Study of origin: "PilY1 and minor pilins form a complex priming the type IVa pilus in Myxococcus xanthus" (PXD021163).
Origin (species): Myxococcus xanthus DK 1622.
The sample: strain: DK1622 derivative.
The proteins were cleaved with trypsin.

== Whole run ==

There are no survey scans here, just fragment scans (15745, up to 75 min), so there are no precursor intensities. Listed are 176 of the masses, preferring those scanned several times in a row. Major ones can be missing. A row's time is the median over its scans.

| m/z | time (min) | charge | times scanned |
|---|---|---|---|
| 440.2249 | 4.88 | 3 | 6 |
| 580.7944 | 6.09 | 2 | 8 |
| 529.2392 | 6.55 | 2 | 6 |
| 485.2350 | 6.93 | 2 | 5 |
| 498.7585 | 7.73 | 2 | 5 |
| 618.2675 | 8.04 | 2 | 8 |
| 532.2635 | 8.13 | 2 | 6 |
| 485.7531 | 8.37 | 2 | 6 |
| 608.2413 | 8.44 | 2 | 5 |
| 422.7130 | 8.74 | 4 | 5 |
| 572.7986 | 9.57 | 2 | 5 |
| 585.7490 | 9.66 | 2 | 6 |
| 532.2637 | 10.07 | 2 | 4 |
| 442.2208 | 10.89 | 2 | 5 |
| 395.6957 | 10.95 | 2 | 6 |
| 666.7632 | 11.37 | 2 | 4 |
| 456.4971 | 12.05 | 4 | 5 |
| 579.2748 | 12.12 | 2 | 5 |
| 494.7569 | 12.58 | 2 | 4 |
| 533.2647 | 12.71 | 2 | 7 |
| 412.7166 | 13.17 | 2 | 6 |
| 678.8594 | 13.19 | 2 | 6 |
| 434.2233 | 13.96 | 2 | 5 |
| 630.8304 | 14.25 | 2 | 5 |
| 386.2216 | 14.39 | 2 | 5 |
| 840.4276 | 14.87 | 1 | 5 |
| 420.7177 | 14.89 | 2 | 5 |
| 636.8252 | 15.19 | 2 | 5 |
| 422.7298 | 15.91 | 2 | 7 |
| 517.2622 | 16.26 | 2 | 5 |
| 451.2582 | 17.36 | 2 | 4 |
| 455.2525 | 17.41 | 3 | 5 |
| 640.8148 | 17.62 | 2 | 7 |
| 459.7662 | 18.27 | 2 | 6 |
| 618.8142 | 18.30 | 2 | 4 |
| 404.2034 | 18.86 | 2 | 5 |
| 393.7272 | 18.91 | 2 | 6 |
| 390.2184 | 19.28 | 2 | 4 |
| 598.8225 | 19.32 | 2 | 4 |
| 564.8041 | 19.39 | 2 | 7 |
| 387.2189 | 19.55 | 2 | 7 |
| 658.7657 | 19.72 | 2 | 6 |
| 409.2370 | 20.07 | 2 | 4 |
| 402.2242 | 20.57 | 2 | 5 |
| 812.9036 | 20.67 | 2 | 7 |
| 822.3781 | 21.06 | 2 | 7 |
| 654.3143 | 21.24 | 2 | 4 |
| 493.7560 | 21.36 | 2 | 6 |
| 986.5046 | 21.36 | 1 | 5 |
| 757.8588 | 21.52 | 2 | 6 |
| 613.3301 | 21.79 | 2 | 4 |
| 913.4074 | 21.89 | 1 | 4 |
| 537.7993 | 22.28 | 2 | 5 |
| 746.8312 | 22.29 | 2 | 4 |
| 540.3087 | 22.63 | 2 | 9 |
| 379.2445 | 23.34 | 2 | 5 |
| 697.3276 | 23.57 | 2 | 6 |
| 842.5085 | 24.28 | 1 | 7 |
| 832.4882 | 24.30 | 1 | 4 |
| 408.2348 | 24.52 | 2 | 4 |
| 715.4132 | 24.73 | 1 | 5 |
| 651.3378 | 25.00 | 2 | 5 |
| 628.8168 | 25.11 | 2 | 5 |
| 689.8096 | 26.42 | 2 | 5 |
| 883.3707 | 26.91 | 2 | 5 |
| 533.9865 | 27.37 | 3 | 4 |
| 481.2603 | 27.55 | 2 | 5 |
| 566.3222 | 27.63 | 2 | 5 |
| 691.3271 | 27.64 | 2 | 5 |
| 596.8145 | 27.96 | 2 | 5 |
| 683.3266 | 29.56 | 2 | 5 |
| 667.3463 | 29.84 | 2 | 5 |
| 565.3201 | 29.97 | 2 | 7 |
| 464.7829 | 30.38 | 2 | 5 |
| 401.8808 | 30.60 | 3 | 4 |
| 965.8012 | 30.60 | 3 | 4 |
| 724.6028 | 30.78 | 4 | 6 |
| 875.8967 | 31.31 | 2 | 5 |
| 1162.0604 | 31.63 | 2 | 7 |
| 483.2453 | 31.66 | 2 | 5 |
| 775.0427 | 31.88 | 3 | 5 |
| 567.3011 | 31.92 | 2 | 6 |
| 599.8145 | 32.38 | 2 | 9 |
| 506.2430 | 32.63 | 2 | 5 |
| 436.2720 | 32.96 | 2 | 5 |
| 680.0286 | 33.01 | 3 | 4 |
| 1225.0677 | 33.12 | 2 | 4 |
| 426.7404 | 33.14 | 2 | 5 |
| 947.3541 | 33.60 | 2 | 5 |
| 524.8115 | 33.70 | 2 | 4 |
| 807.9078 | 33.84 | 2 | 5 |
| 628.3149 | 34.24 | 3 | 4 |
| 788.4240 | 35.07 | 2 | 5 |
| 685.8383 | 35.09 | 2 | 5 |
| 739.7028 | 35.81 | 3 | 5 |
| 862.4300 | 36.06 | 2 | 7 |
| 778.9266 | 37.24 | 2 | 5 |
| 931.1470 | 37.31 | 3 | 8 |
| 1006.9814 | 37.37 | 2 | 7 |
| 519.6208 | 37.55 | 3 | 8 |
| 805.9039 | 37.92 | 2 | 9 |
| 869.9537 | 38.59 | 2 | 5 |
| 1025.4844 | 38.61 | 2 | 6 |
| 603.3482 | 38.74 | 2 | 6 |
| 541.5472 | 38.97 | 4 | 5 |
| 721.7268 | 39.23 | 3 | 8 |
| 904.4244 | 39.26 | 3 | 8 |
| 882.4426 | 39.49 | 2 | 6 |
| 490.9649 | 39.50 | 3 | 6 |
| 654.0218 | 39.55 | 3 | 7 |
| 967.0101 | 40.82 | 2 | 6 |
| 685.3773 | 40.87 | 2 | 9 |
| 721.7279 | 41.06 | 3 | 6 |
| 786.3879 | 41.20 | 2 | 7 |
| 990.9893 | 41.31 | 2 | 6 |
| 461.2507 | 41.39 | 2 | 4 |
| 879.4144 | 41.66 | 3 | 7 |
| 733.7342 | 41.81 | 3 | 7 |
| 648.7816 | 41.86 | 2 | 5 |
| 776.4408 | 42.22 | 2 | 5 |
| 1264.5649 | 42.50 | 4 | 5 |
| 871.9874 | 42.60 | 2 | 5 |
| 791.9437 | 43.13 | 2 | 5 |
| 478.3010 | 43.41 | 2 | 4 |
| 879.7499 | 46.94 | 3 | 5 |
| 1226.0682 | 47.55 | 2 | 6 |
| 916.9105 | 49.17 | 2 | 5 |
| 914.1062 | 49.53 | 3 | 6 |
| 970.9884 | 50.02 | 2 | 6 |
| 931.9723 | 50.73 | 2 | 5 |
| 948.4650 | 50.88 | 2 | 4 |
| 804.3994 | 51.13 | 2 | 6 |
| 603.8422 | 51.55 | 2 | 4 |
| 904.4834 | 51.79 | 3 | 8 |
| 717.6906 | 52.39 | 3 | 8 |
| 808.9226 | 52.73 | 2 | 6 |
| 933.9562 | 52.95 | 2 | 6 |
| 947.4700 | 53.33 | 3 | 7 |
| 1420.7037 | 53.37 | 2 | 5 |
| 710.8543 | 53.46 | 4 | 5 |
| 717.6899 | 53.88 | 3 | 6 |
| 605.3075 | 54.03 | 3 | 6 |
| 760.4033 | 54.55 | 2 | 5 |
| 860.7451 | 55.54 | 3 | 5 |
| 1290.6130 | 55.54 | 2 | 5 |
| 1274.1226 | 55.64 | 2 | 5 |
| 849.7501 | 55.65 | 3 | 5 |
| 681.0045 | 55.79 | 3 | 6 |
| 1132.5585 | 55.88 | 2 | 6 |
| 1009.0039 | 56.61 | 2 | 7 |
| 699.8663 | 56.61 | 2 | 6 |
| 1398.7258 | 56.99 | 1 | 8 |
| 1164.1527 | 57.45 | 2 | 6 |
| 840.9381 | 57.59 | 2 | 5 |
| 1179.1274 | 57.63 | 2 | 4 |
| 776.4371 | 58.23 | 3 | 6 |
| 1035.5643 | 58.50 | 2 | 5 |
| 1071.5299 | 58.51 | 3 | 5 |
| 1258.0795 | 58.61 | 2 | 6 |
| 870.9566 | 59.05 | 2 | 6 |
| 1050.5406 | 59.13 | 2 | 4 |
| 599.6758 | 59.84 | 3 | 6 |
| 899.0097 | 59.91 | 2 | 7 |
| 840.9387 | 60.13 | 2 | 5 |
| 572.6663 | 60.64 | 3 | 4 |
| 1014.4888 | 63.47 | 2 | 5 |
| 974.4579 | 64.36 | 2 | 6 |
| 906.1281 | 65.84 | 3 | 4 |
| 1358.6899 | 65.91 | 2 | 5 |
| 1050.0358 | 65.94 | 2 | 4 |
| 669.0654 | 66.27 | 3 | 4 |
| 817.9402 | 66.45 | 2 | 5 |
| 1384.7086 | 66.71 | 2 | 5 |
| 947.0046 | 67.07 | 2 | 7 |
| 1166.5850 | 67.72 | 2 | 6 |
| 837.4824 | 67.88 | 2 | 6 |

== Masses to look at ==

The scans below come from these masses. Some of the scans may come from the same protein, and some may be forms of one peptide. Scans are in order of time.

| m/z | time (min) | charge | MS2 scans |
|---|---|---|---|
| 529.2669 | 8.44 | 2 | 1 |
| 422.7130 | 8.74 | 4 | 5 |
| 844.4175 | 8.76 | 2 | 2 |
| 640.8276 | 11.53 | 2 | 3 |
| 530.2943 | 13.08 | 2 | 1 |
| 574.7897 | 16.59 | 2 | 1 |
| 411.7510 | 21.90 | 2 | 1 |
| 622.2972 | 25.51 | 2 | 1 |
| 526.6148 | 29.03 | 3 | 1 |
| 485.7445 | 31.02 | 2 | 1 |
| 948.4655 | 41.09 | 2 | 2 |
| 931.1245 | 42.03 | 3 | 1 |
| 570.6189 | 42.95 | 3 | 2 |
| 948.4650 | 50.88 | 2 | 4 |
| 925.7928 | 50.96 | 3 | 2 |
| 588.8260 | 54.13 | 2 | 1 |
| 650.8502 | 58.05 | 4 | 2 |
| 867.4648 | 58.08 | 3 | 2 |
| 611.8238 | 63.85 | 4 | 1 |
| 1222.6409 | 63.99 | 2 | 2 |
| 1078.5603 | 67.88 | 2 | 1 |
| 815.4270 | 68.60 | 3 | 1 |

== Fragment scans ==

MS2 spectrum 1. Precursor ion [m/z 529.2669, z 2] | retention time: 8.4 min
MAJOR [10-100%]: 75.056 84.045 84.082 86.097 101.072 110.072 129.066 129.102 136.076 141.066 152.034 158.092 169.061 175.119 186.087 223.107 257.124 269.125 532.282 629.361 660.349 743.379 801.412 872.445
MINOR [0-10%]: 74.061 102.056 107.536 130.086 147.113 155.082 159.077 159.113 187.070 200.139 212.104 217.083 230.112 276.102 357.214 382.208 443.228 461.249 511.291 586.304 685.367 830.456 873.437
Putative peptide: GQAGDTPGNLK 90%
Protein: Peptidase M1 membrane alanine aminopeptidase domain-containing protein (MXAN_3159, Q1D7L1)
Annotation: imm(T) (74.061), imm(Q-NH3) (84.045), imm(K-NH3) (84.082), imm(L/I) (86.097), imm(Q) (101.072), AG internal (129.066), y1-H2O (129.102), y1-NH3 (130.086), y1 (147.113), PG internal (155.082), a2 (158.092), b2-NH3 (169.061), b2 (186.087), DT internal (217.083), b3 (257.124), PGN internal (269.125), y3-NH3 (357.214), PGNL internal (382.208), y5-NH3 (511.291), y6 (629.361), y8 (801.412), y9 (872.445)

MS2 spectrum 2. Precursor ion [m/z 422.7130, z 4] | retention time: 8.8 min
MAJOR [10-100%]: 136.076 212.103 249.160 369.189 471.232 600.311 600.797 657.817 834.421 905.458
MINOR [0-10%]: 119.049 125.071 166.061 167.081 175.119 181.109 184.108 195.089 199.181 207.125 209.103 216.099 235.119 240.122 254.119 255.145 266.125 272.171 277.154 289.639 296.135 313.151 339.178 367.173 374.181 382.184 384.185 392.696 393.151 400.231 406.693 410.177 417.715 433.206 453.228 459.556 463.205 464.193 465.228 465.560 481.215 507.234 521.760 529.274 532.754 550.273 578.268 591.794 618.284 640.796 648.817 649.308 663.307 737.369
Putative peptide: LYPNTGHAPHAEQPR 99%
Protein: Hydrolase, alpha/beta fold family (MXAN_0201, Q1DFU0)
Annotation: imm(Y) (136.076), y1 (175.119), HA-CO internal (181.109), PN-CO internal (184.108), GH internal (195.089), PH-CO internal (207.125), HA internal (209.103), PN internal (212.103), NT internal (216.099), PH internal (235.119), a2 (249.160), y2-NH3 (255.145), GHA internal (266.125), y2 (272.171), b2 (277.154), TGH internal (296.135), PNT internal (313.151), TGHA internal (367.173), y6²⁺ (369.189), y3 (400.231), NTGH internal (410.177), y7²⁺ (417.715), y8²⁺ (453.228), y13³⁺ (471.232), PNTGH internal (507.234), y9²⁺ (521.760), y4 (529.274), y10²⁺ (550.273), PNTGHA internal (578.268), y11-H2O²⁺ (591.794), y5 (600.311), y11²⁺ (600.797), y12-H2O²⁺ (648.817), y12-NH3²⁺ (649.308), y12²⁺ (657.817), y6 (737.369), y7 (834.421), y8 (905.458)

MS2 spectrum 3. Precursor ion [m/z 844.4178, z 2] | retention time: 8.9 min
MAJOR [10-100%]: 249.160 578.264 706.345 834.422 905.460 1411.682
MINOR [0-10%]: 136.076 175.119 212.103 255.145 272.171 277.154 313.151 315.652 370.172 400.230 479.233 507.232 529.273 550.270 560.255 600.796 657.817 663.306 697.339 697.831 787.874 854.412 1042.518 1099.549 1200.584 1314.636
Same neutral mass as scan 2, in a different charge state and at about the same time. Recurring here: scan 2's y2, y3, y4, y7, y8, y10²⁺, y11²⁺ and y12²⁺.
Putative peptide: LYPNTGHAPHAEQPR 99%
Protein: Hydrolase, alpha/beta fold family (MXAN_0201, Q1DFU0)
Annotation: imm(Y) (136.076), y1 (175.119), PN internal (212.103), a2 (249.160), y2-NH3 (255.145), y2 (272.171), b2 (277.154), PNT internal (313.151), PNTG internal (370.172), y3 (400.230), PNTGH internal (507.232), y4 (529.273), y10²⁺ (550.270), PNTGHA internal (578.264), y11²⁺ (600.796), y12²⁺ (657.817), y13-H2O²⁺ (697.339), y13-NH3²⁺ (697.831), y13²⁺ (706.345), y14²⁺ (787.874), y7 (834.422), b8 (854.412), y8 (905.460), y9 (1042.518), y11 (1200.584), y12 (1314.636), y13 (1411.682)

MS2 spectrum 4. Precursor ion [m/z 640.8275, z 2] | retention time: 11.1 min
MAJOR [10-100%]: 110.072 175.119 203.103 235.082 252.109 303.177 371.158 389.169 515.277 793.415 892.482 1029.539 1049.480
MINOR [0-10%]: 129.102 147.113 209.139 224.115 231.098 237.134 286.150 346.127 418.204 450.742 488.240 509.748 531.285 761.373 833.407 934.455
Putative peptide: NHHVYVLDQR 99%
Protein: Hydrolase, alpha/beta fold family (MXAN_0201, Q1DFU0)
Annotation: imm(H) (110.072), y1 (175.119), HV-CO internal (209.139), a2 (224.115), b2-NH3 (235.082), HV internal (237.134), b2 (252.109), y2-NH3 (286.150), y2 (303.177), b3-H2O (371.158), b3 (389.169), y3 (418.204), b4 (488.240), y8²⁺ (515.277), y4 (531.285), y6 (793.415), y7 (892.482), y8 (1029.539)

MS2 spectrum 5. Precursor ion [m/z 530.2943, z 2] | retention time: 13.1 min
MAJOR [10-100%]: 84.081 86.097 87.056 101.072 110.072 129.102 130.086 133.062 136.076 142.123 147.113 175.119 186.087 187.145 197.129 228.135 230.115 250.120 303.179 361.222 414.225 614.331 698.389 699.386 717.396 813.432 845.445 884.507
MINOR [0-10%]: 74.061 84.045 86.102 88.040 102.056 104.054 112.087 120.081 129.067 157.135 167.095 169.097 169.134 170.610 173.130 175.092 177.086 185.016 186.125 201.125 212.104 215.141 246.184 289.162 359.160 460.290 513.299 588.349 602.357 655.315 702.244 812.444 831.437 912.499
Putative peptide: LTQEQVSVR 99%
Protein: Chromosome-partitioning protein ParB (parB, Q1CVJ4)
Annotation: imm(T) (74.061), imm(E-H2O) (84.045), imm(L/I) (86.097), imm(Q) (101.072), imm(E) (102.056), imm(R-NH3) (112.087), y1 (175.119), a2 (187.145), b2-H2O (197.129), b2 (215.141), TQE internal (359.160), y3 (361.222), y7-H2O²⁺ (414.225), y4 (460.290), y5 (588.349), y6-H2O (699.386), y6 (717.396), y7 (845.445)

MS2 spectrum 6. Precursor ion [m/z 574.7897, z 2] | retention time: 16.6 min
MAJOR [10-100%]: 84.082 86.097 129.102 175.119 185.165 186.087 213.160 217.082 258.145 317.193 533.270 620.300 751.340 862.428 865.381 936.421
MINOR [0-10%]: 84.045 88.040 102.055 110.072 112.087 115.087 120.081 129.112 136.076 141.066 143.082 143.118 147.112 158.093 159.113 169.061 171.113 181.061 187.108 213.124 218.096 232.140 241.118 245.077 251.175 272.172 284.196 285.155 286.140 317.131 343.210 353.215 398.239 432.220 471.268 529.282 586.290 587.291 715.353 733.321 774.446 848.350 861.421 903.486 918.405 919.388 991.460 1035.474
Putative peptide: LVANMSTDAAR 99%
Protein: Lipoprotein (MXAN_3698, Q1D638)
Annotation: imm(L/I) (86.097), imm(D) (88.040), imm(R-NH3) (112.087), AA-CO internal (115.087), imm(R) (129.112), AA internal (143.082), VA-CO internal (143.118), y1-NH3 (158.093), VA internal (171.113), y1 (175.119), a2 (185.165), AN internal (186.087), b2 (213.160), TD internal (217.082), b3 (284.196), VAN internal (285.155), y3 (317.193), b4 (398.239), y4 (432.220), b5 (529.282), y5 (533.270), y6 (620.300), y7 (751.340), y8-NH3 (848.350), y8 (865.381), y9-H2O (918.405), y9-NH3 (919.388), y9 (936.421)

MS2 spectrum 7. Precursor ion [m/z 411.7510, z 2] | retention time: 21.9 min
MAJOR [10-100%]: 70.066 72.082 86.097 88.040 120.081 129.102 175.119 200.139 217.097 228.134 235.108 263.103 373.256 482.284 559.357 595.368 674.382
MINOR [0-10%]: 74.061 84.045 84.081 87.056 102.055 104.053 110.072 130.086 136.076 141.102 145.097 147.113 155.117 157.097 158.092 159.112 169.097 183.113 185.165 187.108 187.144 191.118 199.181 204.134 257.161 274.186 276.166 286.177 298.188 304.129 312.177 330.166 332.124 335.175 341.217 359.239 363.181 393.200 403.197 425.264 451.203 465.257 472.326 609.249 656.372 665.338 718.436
Putative peptide: NLLGLHR 95%
Protein: Uncharacterized protein (MXAN_7383, Q1CVT3)
Annotation: imm(L/I) (86.097), a1 (87.056), imm(H) (110.072), y1-NH3 (158.092), y1 (175.119), a2 (200.139), b2 (228.134), y5²⁺ (298.188), y2 (312.177), b3 (341.217), y3 (425.264), y4-NH3 (465.257), y4 (482.284), y5 (595.368)
Probable co-eluting peptide: FDSVVVR (2+), giving b2 (263.103), y2 (274.186), y3 (373.256), y4 (472.326), y5 (559.357), y6 (674.382)

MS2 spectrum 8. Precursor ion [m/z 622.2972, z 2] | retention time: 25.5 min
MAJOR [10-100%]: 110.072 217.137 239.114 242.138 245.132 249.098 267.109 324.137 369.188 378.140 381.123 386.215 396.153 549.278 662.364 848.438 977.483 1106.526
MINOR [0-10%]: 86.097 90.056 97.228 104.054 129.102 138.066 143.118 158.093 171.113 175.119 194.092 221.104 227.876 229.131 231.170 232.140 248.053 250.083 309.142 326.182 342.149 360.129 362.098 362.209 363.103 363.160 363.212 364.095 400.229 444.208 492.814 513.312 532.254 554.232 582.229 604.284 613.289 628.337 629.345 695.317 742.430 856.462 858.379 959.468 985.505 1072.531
Putative peptide: HEEWIYPGGR 99%
Protein: Lipoprotein (MXAN_3698, Q1D638)
Annotation: imm(L/I) (86.097), imm(H) (110.072), y1-NH3 (158.093), y1 (175.119), y2 (232.140), a2 (239.114), b2-H2O (249.098), b2 (267.109), y4-NH3 (369.188), b3-H2O (378.140), y4 (386.215), b3 (396.153), y5-NH3 (532.254), y5 (549.278), a4 (554.232), b4 (582.229), precursor-H2O²⁺ (613.289), y6 (662.364), b5 (695.317), y7 (848.438), b6 (858.379), y8-H2O (959.468), y8 (977.483), y9 (1106.526)

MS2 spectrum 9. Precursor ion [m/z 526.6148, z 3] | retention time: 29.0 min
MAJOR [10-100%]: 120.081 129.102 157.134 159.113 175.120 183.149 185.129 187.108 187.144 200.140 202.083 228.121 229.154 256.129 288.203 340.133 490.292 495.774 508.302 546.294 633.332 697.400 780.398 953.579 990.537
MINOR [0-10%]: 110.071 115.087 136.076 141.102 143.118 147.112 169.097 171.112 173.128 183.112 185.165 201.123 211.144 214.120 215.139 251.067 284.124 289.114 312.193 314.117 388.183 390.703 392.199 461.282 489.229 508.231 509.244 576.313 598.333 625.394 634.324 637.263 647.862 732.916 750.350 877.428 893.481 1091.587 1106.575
Putative peptide: VSSNVTPLFGDASKR 99%
Protein: Lipoprotein (MXAN_3698, Q1D638)
Annotation: imm(F) (120.081), a2 (159.113), b2-H2O (169.097), y1 (175.120), b2 (187.108), b3-H2O (256.129), SSN internal (289.114), TPL internal (312.193), b4 (388.183), y7²⁺ (390.703), y4 (461.282), y9²⁺ (495.774), y10²⁺ (546.294), y5 (576.313), y6 (633.332), y7 (780.398), y8 (893.481), y9 (990.537), y10 (1091.587)

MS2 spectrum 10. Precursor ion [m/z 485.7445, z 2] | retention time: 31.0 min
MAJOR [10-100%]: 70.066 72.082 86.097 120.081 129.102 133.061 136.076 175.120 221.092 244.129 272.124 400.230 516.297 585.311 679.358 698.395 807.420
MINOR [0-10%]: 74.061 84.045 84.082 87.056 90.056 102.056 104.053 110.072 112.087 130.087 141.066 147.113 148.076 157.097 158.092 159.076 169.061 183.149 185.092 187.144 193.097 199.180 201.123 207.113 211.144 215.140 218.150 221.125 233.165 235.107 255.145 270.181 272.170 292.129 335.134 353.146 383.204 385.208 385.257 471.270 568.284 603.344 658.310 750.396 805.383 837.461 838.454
Putative peptide: YGAYMLPR 99%
Protein: Peptidase M1 membrane alanine aminopeptidase domain-containing protein (MXAN_3159, Q1D7L1)
Annotation: imm(P) (70.066), imm(L/I) (86.097), imm(M) (104.053), imm(R-NH3) (112.087), imm(Y) (136.076), y1-NH3 (158.092), y1 (175.120), LP-CO internal (183.149), a2 (193.097), AY-CO internal (207.113), LP internal (211.144), b2 (221.092), AY internal (235.107), y2-NH3 (255.145), y2 (272.170), b3 (292.129), y3 (385.257), y4 (516.297), y5 (679.358), y6 (750.396), y7 (807.420)

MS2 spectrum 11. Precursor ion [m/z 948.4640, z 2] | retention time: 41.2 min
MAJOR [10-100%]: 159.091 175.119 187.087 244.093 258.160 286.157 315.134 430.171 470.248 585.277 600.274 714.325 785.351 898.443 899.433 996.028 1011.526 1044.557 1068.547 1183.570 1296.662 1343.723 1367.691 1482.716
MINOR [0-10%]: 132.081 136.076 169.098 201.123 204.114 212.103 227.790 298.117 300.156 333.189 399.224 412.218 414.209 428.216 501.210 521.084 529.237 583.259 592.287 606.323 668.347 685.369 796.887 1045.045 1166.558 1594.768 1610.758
Putative peptide: VWQDALDGLLAEDHSAR 99%
Protein: Hydrolase, alpha/beta fold family (MXAN_0201, Q1DFU0)
Annotation: imm(W) (159.091), y1 (175.119), QD internal (244.093), a2 (258.160), b2 (286.157), DAL internal (300.156), y3 (333.189), LDGL internal (399.224), b3 (414.209), QDAL internal (428.216), WQD internal (430.171), y4 (470.248), WQDA internal (501.210), b4 (529.237), b5-NH3 (583.259), y5 (585.277), y11²⁺ (592.287), b5 (600.274), y6 (714.325), y7 (785.351), y15-H2O²⁺ (796.887), y8 (898.443), y9 (1011.526), y10 (1068.547), y11-NH3 (1166.558), y11 (1183.570), y12 (1296.662), y13 (1367.691), y14 (1482.716), y15 (1610.758)

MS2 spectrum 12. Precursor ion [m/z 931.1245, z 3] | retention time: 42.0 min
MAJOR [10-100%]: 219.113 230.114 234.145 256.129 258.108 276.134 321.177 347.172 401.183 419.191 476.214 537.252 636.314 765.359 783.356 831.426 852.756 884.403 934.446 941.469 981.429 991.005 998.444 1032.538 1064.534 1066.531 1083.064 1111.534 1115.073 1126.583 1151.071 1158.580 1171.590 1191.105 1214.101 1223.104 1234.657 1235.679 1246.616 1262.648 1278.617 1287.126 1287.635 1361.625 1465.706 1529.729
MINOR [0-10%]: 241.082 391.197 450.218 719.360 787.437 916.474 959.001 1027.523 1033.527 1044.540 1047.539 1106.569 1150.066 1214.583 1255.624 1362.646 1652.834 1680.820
Putative peptide: AFQESTFVRPVPASYINTM[Oxidation]VSESSK 99%
Protein: Hydrolase, alpha/beta fold family (MXAN_0201, Q1DFU0)
Annotation: b2 (219.113), QE-CO internal (230.114), y2 (234.145), PAS internal (256.129), QE internal (258.108), FQ internal (276.134), y3 (321.177), b3 (347.172), YIN internal (391.197), PASY internal (419.191), y4 (450.218), b4 (476.214), y5 (537.252), y6 (636.314), y7-CH4SO (719.360), y14²⁺ (765.359), y7 (783.356), y8 (884.403), y9-CH4SO (934.446), y17²⁺ (941.469), y18-CH4SO²⁺ (959.001), y9-NH3 (981.429), y18²⁺ (991.005), y9 (998.444), y19-CH4SO²⁺ (1032.538), y19²⁺ (1064.534), b9 (1066.531), y20-CH4SO²⁺ (1083.064), y10 (1111.534), y20²⁺ (1115.073), y21-CH4SO²⁺ (1126.583), y21-NH3²⁺ (1150.066), y21²⁺ (1158.580), b21²⁺ (1171.590), y22-CH4SO²⁺ (1191.105), y22-H2O²⁺ (1214.101), y22-NH3²⁺ (1214.583), y22²⁺ (1223.104), a11 (1234.657), b11 (1262.648), y23-NH3²⁺ (1278.617), y23²⁺ (1287.126), y23²⁺+i (1287.635), y12 (1361.625), y14 (1529.729), a15 (1652.834), b15 (1680.820)

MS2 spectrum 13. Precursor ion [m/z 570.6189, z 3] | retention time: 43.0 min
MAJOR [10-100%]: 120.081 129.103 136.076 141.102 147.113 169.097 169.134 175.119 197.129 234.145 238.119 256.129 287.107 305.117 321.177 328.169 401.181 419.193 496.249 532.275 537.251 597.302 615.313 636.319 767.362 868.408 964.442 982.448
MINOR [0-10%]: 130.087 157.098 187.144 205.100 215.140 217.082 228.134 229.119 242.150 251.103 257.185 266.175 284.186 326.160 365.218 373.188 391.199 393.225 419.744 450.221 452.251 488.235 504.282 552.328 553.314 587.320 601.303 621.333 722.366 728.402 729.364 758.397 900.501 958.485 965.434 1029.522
Against scan 12, this peptide measures about 1081.52 Da lighter. Shared peaks include scan 12's y2, y3, y4, y5 and y6.
Putative peptide: PVPASYINTMVSESSK 99%
Protein: Hydrolase, alpha/beta fold family (MXAN_0201, Q1DFU0)
Annotation: y1-H2O (129.103), y1-NH3 (130.087), imm(Y) (136.076), PA-CO internal (141.102), y1 (147.113), PA internal (169.097), a2 (169.134), b2 (197.129), SE internal (217.082), IN internal (228.134), y2 (234.145), PAS-H2O internal (238.119), SY internal (251.103), PAS internal (256.129), y3 (321.177), b4 (365.218), YIN internal (391.199), PASY internal (419.193), y4 (450.221), b5 (452.251), PASYI internal (532.275), y5 (537.251), a6 (587.320), b6-H2O (597.302), b6 (615.313), y6 (636.319), b7 (728.402), y7 (767.362), y8 (868.408), y9-H2O (964.442), y9-NH3 (965.434), y9 (982.448)

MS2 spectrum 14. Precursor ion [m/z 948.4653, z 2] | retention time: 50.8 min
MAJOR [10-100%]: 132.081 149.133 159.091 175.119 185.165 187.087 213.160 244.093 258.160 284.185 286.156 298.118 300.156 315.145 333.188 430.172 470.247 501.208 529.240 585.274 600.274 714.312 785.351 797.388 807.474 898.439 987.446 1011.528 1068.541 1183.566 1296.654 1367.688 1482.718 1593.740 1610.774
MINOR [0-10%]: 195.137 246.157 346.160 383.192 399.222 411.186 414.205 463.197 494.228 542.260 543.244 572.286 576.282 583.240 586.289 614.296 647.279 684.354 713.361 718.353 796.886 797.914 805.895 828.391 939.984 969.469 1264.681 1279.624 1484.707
The same precursor as scan 11, but 10 min later. Recurring here: scan 11's y8, y9, y10, y11, y12, y13, y14 and y15.
Putative peptide: VWQDALDGLLAEDHSAR 99%
Protein: Hydrolase, alpha/beta fold family (MXAN_0201, Q1DFU0)
Annotation: imm(W) (159.091), y1 (175.119), QD internal (244.093), y2 (246.157), a2 (258.160), b2 (286.156), DAL internal (300.156), WQ internal (315.145), y3 (333.188), LDGL internal (399.222), WQD internal (430.172), y4 (470.247), WQDA internal (501.208), b4 (529.240), a5 (572.286), y5 (585.274), b5 (600.274), y13²⁺ (684.354), b6 (713.361), y6 (714.312), y7 (785.351), y15-H2O²⁺ (796.886), y15-NH3²⁺ (797.388), y15²⁺ (805.895), b7 (828.391), y8 (898.439), y9 (1011.528), y10 (1068.541), y11 (1183.566), y12-NH3 (1279.624), y12 (1296.654), y13 (1367.688), y14 (1482.718), y15-NH3 (1593.740), y15 (1610.774)

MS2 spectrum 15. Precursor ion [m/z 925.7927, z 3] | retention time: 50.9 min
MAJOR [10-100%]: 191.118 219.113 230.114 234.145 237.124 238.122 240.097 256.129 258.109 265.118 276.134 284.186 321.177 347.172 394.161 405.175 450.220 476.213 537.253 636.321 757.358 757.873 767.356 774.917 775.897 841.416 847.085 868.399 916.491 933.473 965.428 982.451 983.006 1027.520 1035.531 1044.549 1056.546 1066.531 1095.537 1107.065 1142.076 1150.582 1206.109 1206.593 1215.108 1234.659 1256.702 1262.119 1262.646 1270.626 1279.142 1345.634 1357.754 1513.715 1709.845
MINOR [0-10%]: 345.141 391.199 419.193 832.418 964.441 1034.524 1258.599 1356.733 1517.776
Compared with scan 12, this peptide measures about 16.00 Da lighter. Shared peaks include scan 12's b4, b9, b11, y2, y3, y4, y5 and y6. Shifted by that mass: scan 12's y7 to 767.356, y8 to 868.399, y9 to 982.451, y10 to 1095.537, y12 to 1345.634.
Putative peptide: AFQESTFVRPVPASYINTMVSESSK 99%
Protein: Hydrolase, alpha/beta fold family (MXAN_0201, Q1DFU0)
Annotation: a2 (191.118), b2 (219.113), QE-CO internal (230.114), y2 (234.145), QE-H2O internal (240.097), PAS internal (256.129), QE internal (258.109), FQ internal (276.134), y3 (321.177), QES internal (345.141), b3 (347.172), YIN internal (391.199), FQE internal (405.175), PASY internal (419.193), y4 (450.220), b4 (476.213), y5 (537.253), y6 (636.321), y14²⁺ (757.358), y7 (767.356), b15-NH3²⁺ (832.418), y8 (868.399), y17²⁺ (933.473), y9-H2O (964.441), y9-NH3 (965.428), y9 (982.451), y18²⁺ (983.006), y19²⁺ (1056.546), b9 (1066.531), y10 (1095.537), y20²⁺ (1107.065), y21-NH3²⁺ (1142.076), y21²⁺ (1150.582), y22-H2O²⁺ (1206.109), y22-NH3²⁺ (1206.593), y22²⁺ (1215.108), a11 (1234.659), y11 (1258.599), b11 (1262.646), y23-NH3²⁺ (1270.626), y23²⁺ (1279.142), y12 (1345.634), y14 (1513.715), b14 (1517.776), y16 (1709.845)

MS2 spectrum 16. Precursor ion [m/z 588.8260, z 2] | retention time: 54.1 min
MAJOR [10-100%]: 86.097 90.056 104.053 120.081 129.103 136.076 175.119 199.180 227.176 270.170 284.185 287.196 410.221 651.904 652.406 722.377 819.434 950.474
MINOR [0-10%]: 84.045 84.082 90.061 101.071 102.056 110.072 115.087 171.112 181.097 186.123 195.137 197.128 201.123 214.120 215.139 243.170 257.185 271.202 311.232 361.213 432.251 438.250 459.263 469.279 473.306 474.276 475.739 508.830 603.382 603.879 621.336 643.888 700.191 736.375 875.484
Putative peptide: LIMPTFLGER 99%
Protein: Cytochrome P450 family protein (MXAN_3943, Q1D5F0)
Annotation: imm(E-H2O) (84.045), imm(L/I) (86.097), imm(E) (102.056), imm(M) (104.053), imm(F) (120.081), LG internal (171.112), y1 (175.119), a2 (199.180), b2 (227.176), y7²⁺ (410.221), PTFL internal (459.263), y8²⁺ (475.739), y5 (621.336), y6 (722.377), y7 (819.434), y8 (950.474)

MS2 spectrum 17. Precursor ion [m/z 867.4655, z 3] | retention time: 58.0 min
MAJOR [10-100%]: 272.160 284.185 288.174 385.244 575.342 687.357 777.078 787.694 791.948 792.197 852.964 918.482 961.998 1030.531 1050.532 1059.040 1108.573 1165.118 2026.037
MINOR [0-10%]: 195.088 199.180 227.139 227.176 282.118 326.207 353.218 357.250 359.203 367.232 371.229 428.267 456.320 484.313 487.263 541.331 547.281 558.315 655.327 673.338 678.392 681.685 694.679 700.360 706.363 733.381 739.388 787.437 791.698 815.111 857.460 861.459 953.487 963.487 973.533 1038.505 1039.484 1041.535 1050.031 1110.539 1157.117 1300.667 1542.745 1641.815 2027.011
Putative peptide: SAILVGHSMGSFIAQQVALDFPRR 90%
Protein: Hydrolase, alpha/beta fold family (MXAN_0201, Q1DFU0)
Annotation: GH internal (195.088), IL-CO internal (199.180), IL internal (227.176), b3 (272.160), GHS internal (282.118), y4²⁺ (288.174), a4 (357.250), b4-H2O (367.232), b4 (385.244), y3 (428.267), a5 (456.320), b5 (484.313), b6 (541.331), y4-NH3 (558.315), y4 (575.342), y5-NH3 (673.338), b7 (678.392), y21³⁺ (777.078), y15²⁺ (852.964), y7-NH3 (857.460), precursor-H2O³⁺ (861.459), y16²⁺ (918.482), b10 (953.487), y17²⁺ (961.998), y18²⁺ (1030.531), y19-H2O²⁺ (1050.031), y19-NH3²⁺ (1050.532), y19²⁺ (1059.040), y20²⁺ (1108.573), y21²⁺ (1165.118), b13 (1300.667), b20 (2026.037)

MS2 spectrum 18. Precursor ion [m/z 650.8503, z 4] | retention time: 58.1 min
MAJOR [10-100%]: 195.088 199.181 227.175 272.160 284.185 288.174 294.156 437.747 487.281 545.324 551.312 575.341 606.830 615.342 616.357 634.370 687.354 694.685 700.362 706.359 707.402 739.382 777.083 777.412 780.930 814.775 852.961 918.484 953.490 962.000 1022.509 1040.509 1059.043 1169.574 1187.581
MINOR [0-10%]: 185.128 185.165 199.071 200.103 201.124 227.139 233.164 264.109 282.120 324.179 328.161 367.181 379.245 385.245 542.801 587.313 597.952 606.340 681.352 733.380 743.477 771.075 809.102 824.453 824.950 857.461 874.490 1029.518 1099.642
Same neutral mass as scan 17, at another charge and at about the same time. The peaks in common include that scan's b10, y4, y4²⁺, y15²⁺, y16²⁺, y17²⁺, y19²⁺ and y21³⁺.
Putative peptide: SAILVGHSMGSFIAQQVALDFPRR 99%
Protein: Hydrolase, alpha/beta fold family (MXAN_0201, Q1DFU0)
Annotation: AI internal (185.128), GH internal (195.088), IL-CO internal (199.181), AQ internal (200.103), IL internal (227.175), GHS-H2O internal (264.109), b3 (272.160), GHS internal (282.120), y4²⁺ (288.174), VGH internal (294.156), AQQ internal (328.161), b4 (385.245), y7²⁺ (437.747), y8²⁺ (487.281), y9-NH3²⁺ (542.801), y9²⁺ (551.312), y4 (575.341), y10-H2O²⁺ (606.340), y10-NH3²⁺ (606.830), y10²⁺ (615.342), y18³⁺ (687.354), y19³⁺ (706.359), y12²⁺ (707.402), y20³⁺ (739.382), y21³⁺ (777.083), y21³⁺+i (777.412), y13²⁺ (780.930), y22³⁺ (814.775), y14²⁺ (824.453), y14²⁺+i (824.950), y15²⁺ (852.961), y7-NH3 (857.461), y7 (874.490), y16²⁺ (918.484), b10 (953.490), y17²⁺ (962.000), b11-H2O (1022.509), b11 (1040.509), y19²⁺ (1059.043), b12-H2O (1169.574), b12 (1187.581)

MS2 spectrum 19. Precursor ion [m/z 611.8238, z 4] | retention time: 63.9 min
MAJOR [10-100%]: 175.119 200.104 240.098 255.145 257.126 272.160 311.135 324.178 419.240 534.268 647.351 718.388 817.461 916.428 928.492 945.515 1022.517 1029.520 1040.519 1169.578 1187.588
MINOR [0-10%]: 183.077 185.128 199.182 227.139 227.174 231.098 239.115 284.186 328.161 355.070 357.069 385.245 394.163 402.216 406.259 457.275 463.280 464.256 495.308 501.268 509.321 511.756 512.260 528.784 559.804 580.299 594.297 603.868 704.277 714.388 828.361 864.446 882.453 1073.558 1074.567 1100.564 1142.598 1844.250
Relative to scan 18, this peptide measures about 156.11 Da lighter. Shared peaks include scan 18's b3, b4, b11 and b12. Shifted by that mass: scan 18's y4 to 419.240 (y3 here), y7 to 718.388 (y6 here).
Putative peptide: SAILVGHSMGSFIAQQVALDFPR 99%
Protein: Hydrolase, alpha/beta fold family (MXAN_0201, Q1DFU0)
Annotation: y1 (175.119), AI internal (185.128), IL-CO internal (199.182), AQ internal (200.104), IL internal (227.174), y2-NH3 (255.145), QQ internal (257.126), b3 (272.160), y5²⁺ (324.178), AQQ internal (328.161), b4 (385.245), y3-NH3 (402.216), y3 (419.240), y8-H2O²⁺ (464.256), b11-H2O²⁺ (511.756), b11-H2O²⁺+i (512.260), y4 (534.268), b12²⁺ (594.297), y5 (647.351), y6 (718.388), y7 (817.461), y8-NH3 (928.492), y8 (945.515), b11-H2O (1022.517), b11 (1040.519), b12-H2O (1169.578), b12 (1187.588)

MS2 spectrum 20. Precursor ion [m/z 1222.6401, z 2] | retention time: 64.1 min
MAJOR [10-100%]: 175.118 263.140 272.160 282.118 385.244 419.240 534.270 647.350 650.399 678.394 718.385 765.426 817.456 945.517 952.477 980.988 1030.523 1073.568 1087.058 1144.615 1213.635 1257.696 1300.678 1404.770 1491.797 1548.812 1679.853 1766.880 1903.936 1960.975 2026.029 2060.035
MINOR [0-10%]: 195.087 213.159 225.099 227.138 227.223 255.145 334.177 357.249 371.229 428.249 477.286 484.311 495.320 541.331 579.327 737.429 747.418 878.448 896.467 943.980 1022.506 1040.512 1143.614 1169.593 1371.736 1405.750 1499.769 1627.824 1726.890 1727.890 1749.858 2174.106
Same neutral mass as scan 19, at another charge and at about the same time. Recurring here: that scan's b11, y1, y3, y4, y5, y6, y7 and y8.
Putative peptide: SAILVGHSMGSFIAQQVALDFPR 99%
Protein: Hydrolase, alpha/beta fold family (MXAN_0201, Q1DFU0)
Annotation: y1 (175.118), GH internal (195.087), LV internal (213.159), HS internal (225.099), y2-NH3 (255.145), b3 (272.160), GHS internal (282.118), a4 (357.249), b4 (385.244), y3 (419.240), b5 (484.311), y4 (534.270), b6 (541.331), y5 (647.350), a7 (650.399), b7 (678.394), y6 (718.385), a8 (737.429), b8-H2O (747.418), b8 (765.426), y7 (817.456), b9-H2O (878.448), b9 (896.467), y8 (945.517), y17²⁺ (952.477), y18²⁺ (980.988), b11-H2O (1022.506), y19²⁺ (1030.523), b11 (1040.512), y9 (1073.568), b21²⁺ (1087.058), y21²⁺ (1143.614), y10 (1144.615), b12-H2O (1169.593), precursor-H2O²⁺ (1213.635), y11 (1257.696), b13 (1300.678), y12 (1404.770), y13 (1491.797), b15 (1499.769), y14 (1548.812), b16 (1627.824), y15 (1679.853), b17 (1726.890), b17+i (1727.890), y16-NH3 (1749.858), y16 (1766.880), y17 (1903.936), y18 (1960.975), b20 (2026.029), y19 (2060.035)

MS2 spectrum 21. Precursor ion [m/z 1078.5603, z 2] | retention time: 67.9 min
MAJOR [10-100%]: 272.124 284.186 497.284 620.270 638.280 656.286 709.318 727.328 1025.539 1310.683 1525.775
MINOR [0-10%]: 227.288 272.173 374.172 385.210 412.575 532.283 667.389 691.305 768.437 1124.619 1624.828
Putative peptide: DVGLFVSQWVEQTGLPQPR 99%
Protein: Peptidase M1 membrane alanine aminopeptidase domain-containing protein (MXAN_3159, Q1D7L1)
Annotation: b3 (272.124), y2 (272.173), b4 (385.210), y4 (497.284), b5 (532.283), y6 (667.389), y7 (768.437), y9 (1025.539), y10 (1124.619), y11 (1310.683), y13 (1525.775), y14 (1624.828)

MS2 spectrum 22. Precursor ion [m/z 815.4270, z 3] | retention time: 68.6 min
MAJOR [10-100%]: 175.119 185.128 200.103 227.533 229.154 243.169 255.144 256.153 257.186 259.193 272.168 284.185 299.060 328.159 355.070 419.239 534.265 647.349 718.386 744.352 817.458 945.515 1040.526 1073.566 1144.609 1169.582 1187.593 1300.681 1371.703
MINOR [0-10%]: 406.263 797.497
The same neutral mass as scan 20, at another charge, but 5 min later. Shared peaks include that scan's y3, y4, y5, y6, y7, y8, y9 and y10.
Putative peptide: SAILVGHSMGSFIAQQVALDFPR 99%
Protein: Hydrolase, alpha/beta fold family (MXAN_0201, Q1DFU0)
Annotation: y1 (175.119), AI internal (185.128), AQ internal (200.103), y2-NH3 (255.144), y2 (272.168), AQQ internal (328.159), y3 (419.239), y4 (534.265), y5 (647.349), y6 (718.386), y7 (817.458), y8 (945.515), b11 (1040.526), y9 (1073.566), y10 (1144.609), b12-H2O (1169.582), b12 (1187.593), b13 (1300.681), b14 (1371.703)

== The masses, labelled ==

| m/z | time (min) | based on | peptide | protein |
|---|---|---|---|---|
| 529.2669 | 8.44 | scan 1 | GQAGDTPGNLK | Peptidase M1 membrane alanine aminopeptidase domain-containing protein (Q1D7L1) |
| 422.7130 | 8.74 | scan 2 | LYPNTGHAPHAEQPR | Hydrolase, alpha/beta fold family (Q1DFU0) |
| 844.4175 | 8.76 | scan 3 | LYPNTGHAPHAEQPR | Hydrolase, alpha/beta fold family (Q1DFU0) |
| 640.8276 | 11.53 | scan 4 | NHHVYVLDQR | Hydrolase, alpha/beta fold family (Q1DFU0) |
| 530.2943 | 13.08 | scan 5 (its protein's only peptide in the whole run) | LTQEQVSVR | parB (rests on one peptide) |
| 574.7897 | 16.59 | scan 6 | LVANMSTDAAR | Lipoprotein (Q1D638) |
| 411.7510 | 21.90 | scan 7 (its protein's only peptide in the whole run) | NLLGLHR | Uncharacterized protein (Q1CVT3) (rests on one peptide) |
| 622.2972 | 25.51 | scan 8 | HEEWIYPGGR | Lipoprotein (Q1D638) |
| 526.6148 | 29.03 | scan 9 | VSSNVTPLFGDASKR | Lipoprotein (Q1D638) |
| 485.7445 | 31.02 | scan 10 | YGAYMLPR | Peptidase M1 membrane alanine aminopeptidase domain-containing protein (Q1D7L1) |
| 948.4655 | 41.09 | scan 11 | VWQDALDGLLAEDHSAR | Hydrolase, alpha/beta fold family (Q1DFU0) |
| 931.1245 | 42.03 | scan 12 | AFQESTFVRPVPASYINTM[Oxidation]VSESSK | Hydrolase, alpha/beta fold family (Q1DFU0) |
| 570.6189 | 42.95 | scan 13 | PVPASYINTMVSESSK | Hydrolase, alpha/beta fold family (Q1DFU0) |
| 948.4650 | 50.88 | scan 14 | VWQDALDGLLAEDHSAR | Hydrolase, alpha/beta fold family (Q1DFU0) |
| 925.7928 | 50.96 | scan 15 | AFQESTFVRPVPASYINTMVSESSK | Hydrolase, alpha/beta fold family (Q1DFU0) |
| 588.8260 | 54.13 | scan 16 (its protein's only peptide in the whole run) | LIMPTFLGER | Cytochrome P450 family protein (Q1D5F0) (rests on one peptide) |
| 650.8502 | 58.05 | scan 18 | SAILVGHSMGSFIAQQVALDFPRR | Hydrolase, alpha/beta fold family (Q1DFU0) |
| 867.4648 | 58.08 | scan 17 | SAILVGHSMGSFIAQQVALDFPRR | Hydrolase, alpha/beta fold family (Q1DFU0) |
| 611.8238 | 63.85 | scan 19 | SAILVGHSMGSFIAQQVALDFPR | Hydrolase, alpha/beta fold family (Q1DFU0) |
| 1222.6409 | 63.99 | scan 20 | SAILVGHSMGSFIAQQVALDFPR | Hydrolase, alpha/beta fold family (Q1DFU0) |
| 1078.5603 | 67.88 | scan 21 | DVGLFVSQWVEQTGLPQPR | Peptidase M1 membrane alanine aminopeptidase domain-containing protein (Q1D7L1) |
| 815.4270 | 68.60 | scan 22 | SAILVGHSMGSFIAQQVALDFPR | Hydrolase, alpha/beta fold family (Q1DFU0) |

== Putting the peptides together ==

- Scans 1, 10 and 21: 3 peptides of Peptidase M1 membrane alanine aminopeptidase domain-containing protein (MXAN_3159, Q1D7L1). These scans cover residues 499-509, 751-758 and 809-827 of its 1103 residues.
- Scans 2, 3, 4, 11, 12, 13, 14, 15, 17, 18, 19, 20 and 22: 7 peptides of Hydrolase, alpha/beta fold family (MXAN_0201, Q1DFU0). These scans cover residues 97-106, 138-161, 201-225, 230-246 and 284-298 of its 314 residues.
- Scans 6, 8 and 9: 3 peptides of Lipoprotein (MXAN_3698, Q1D638). These scans cover residues 50-64, 188-198 and 217-226 of its 248 residues.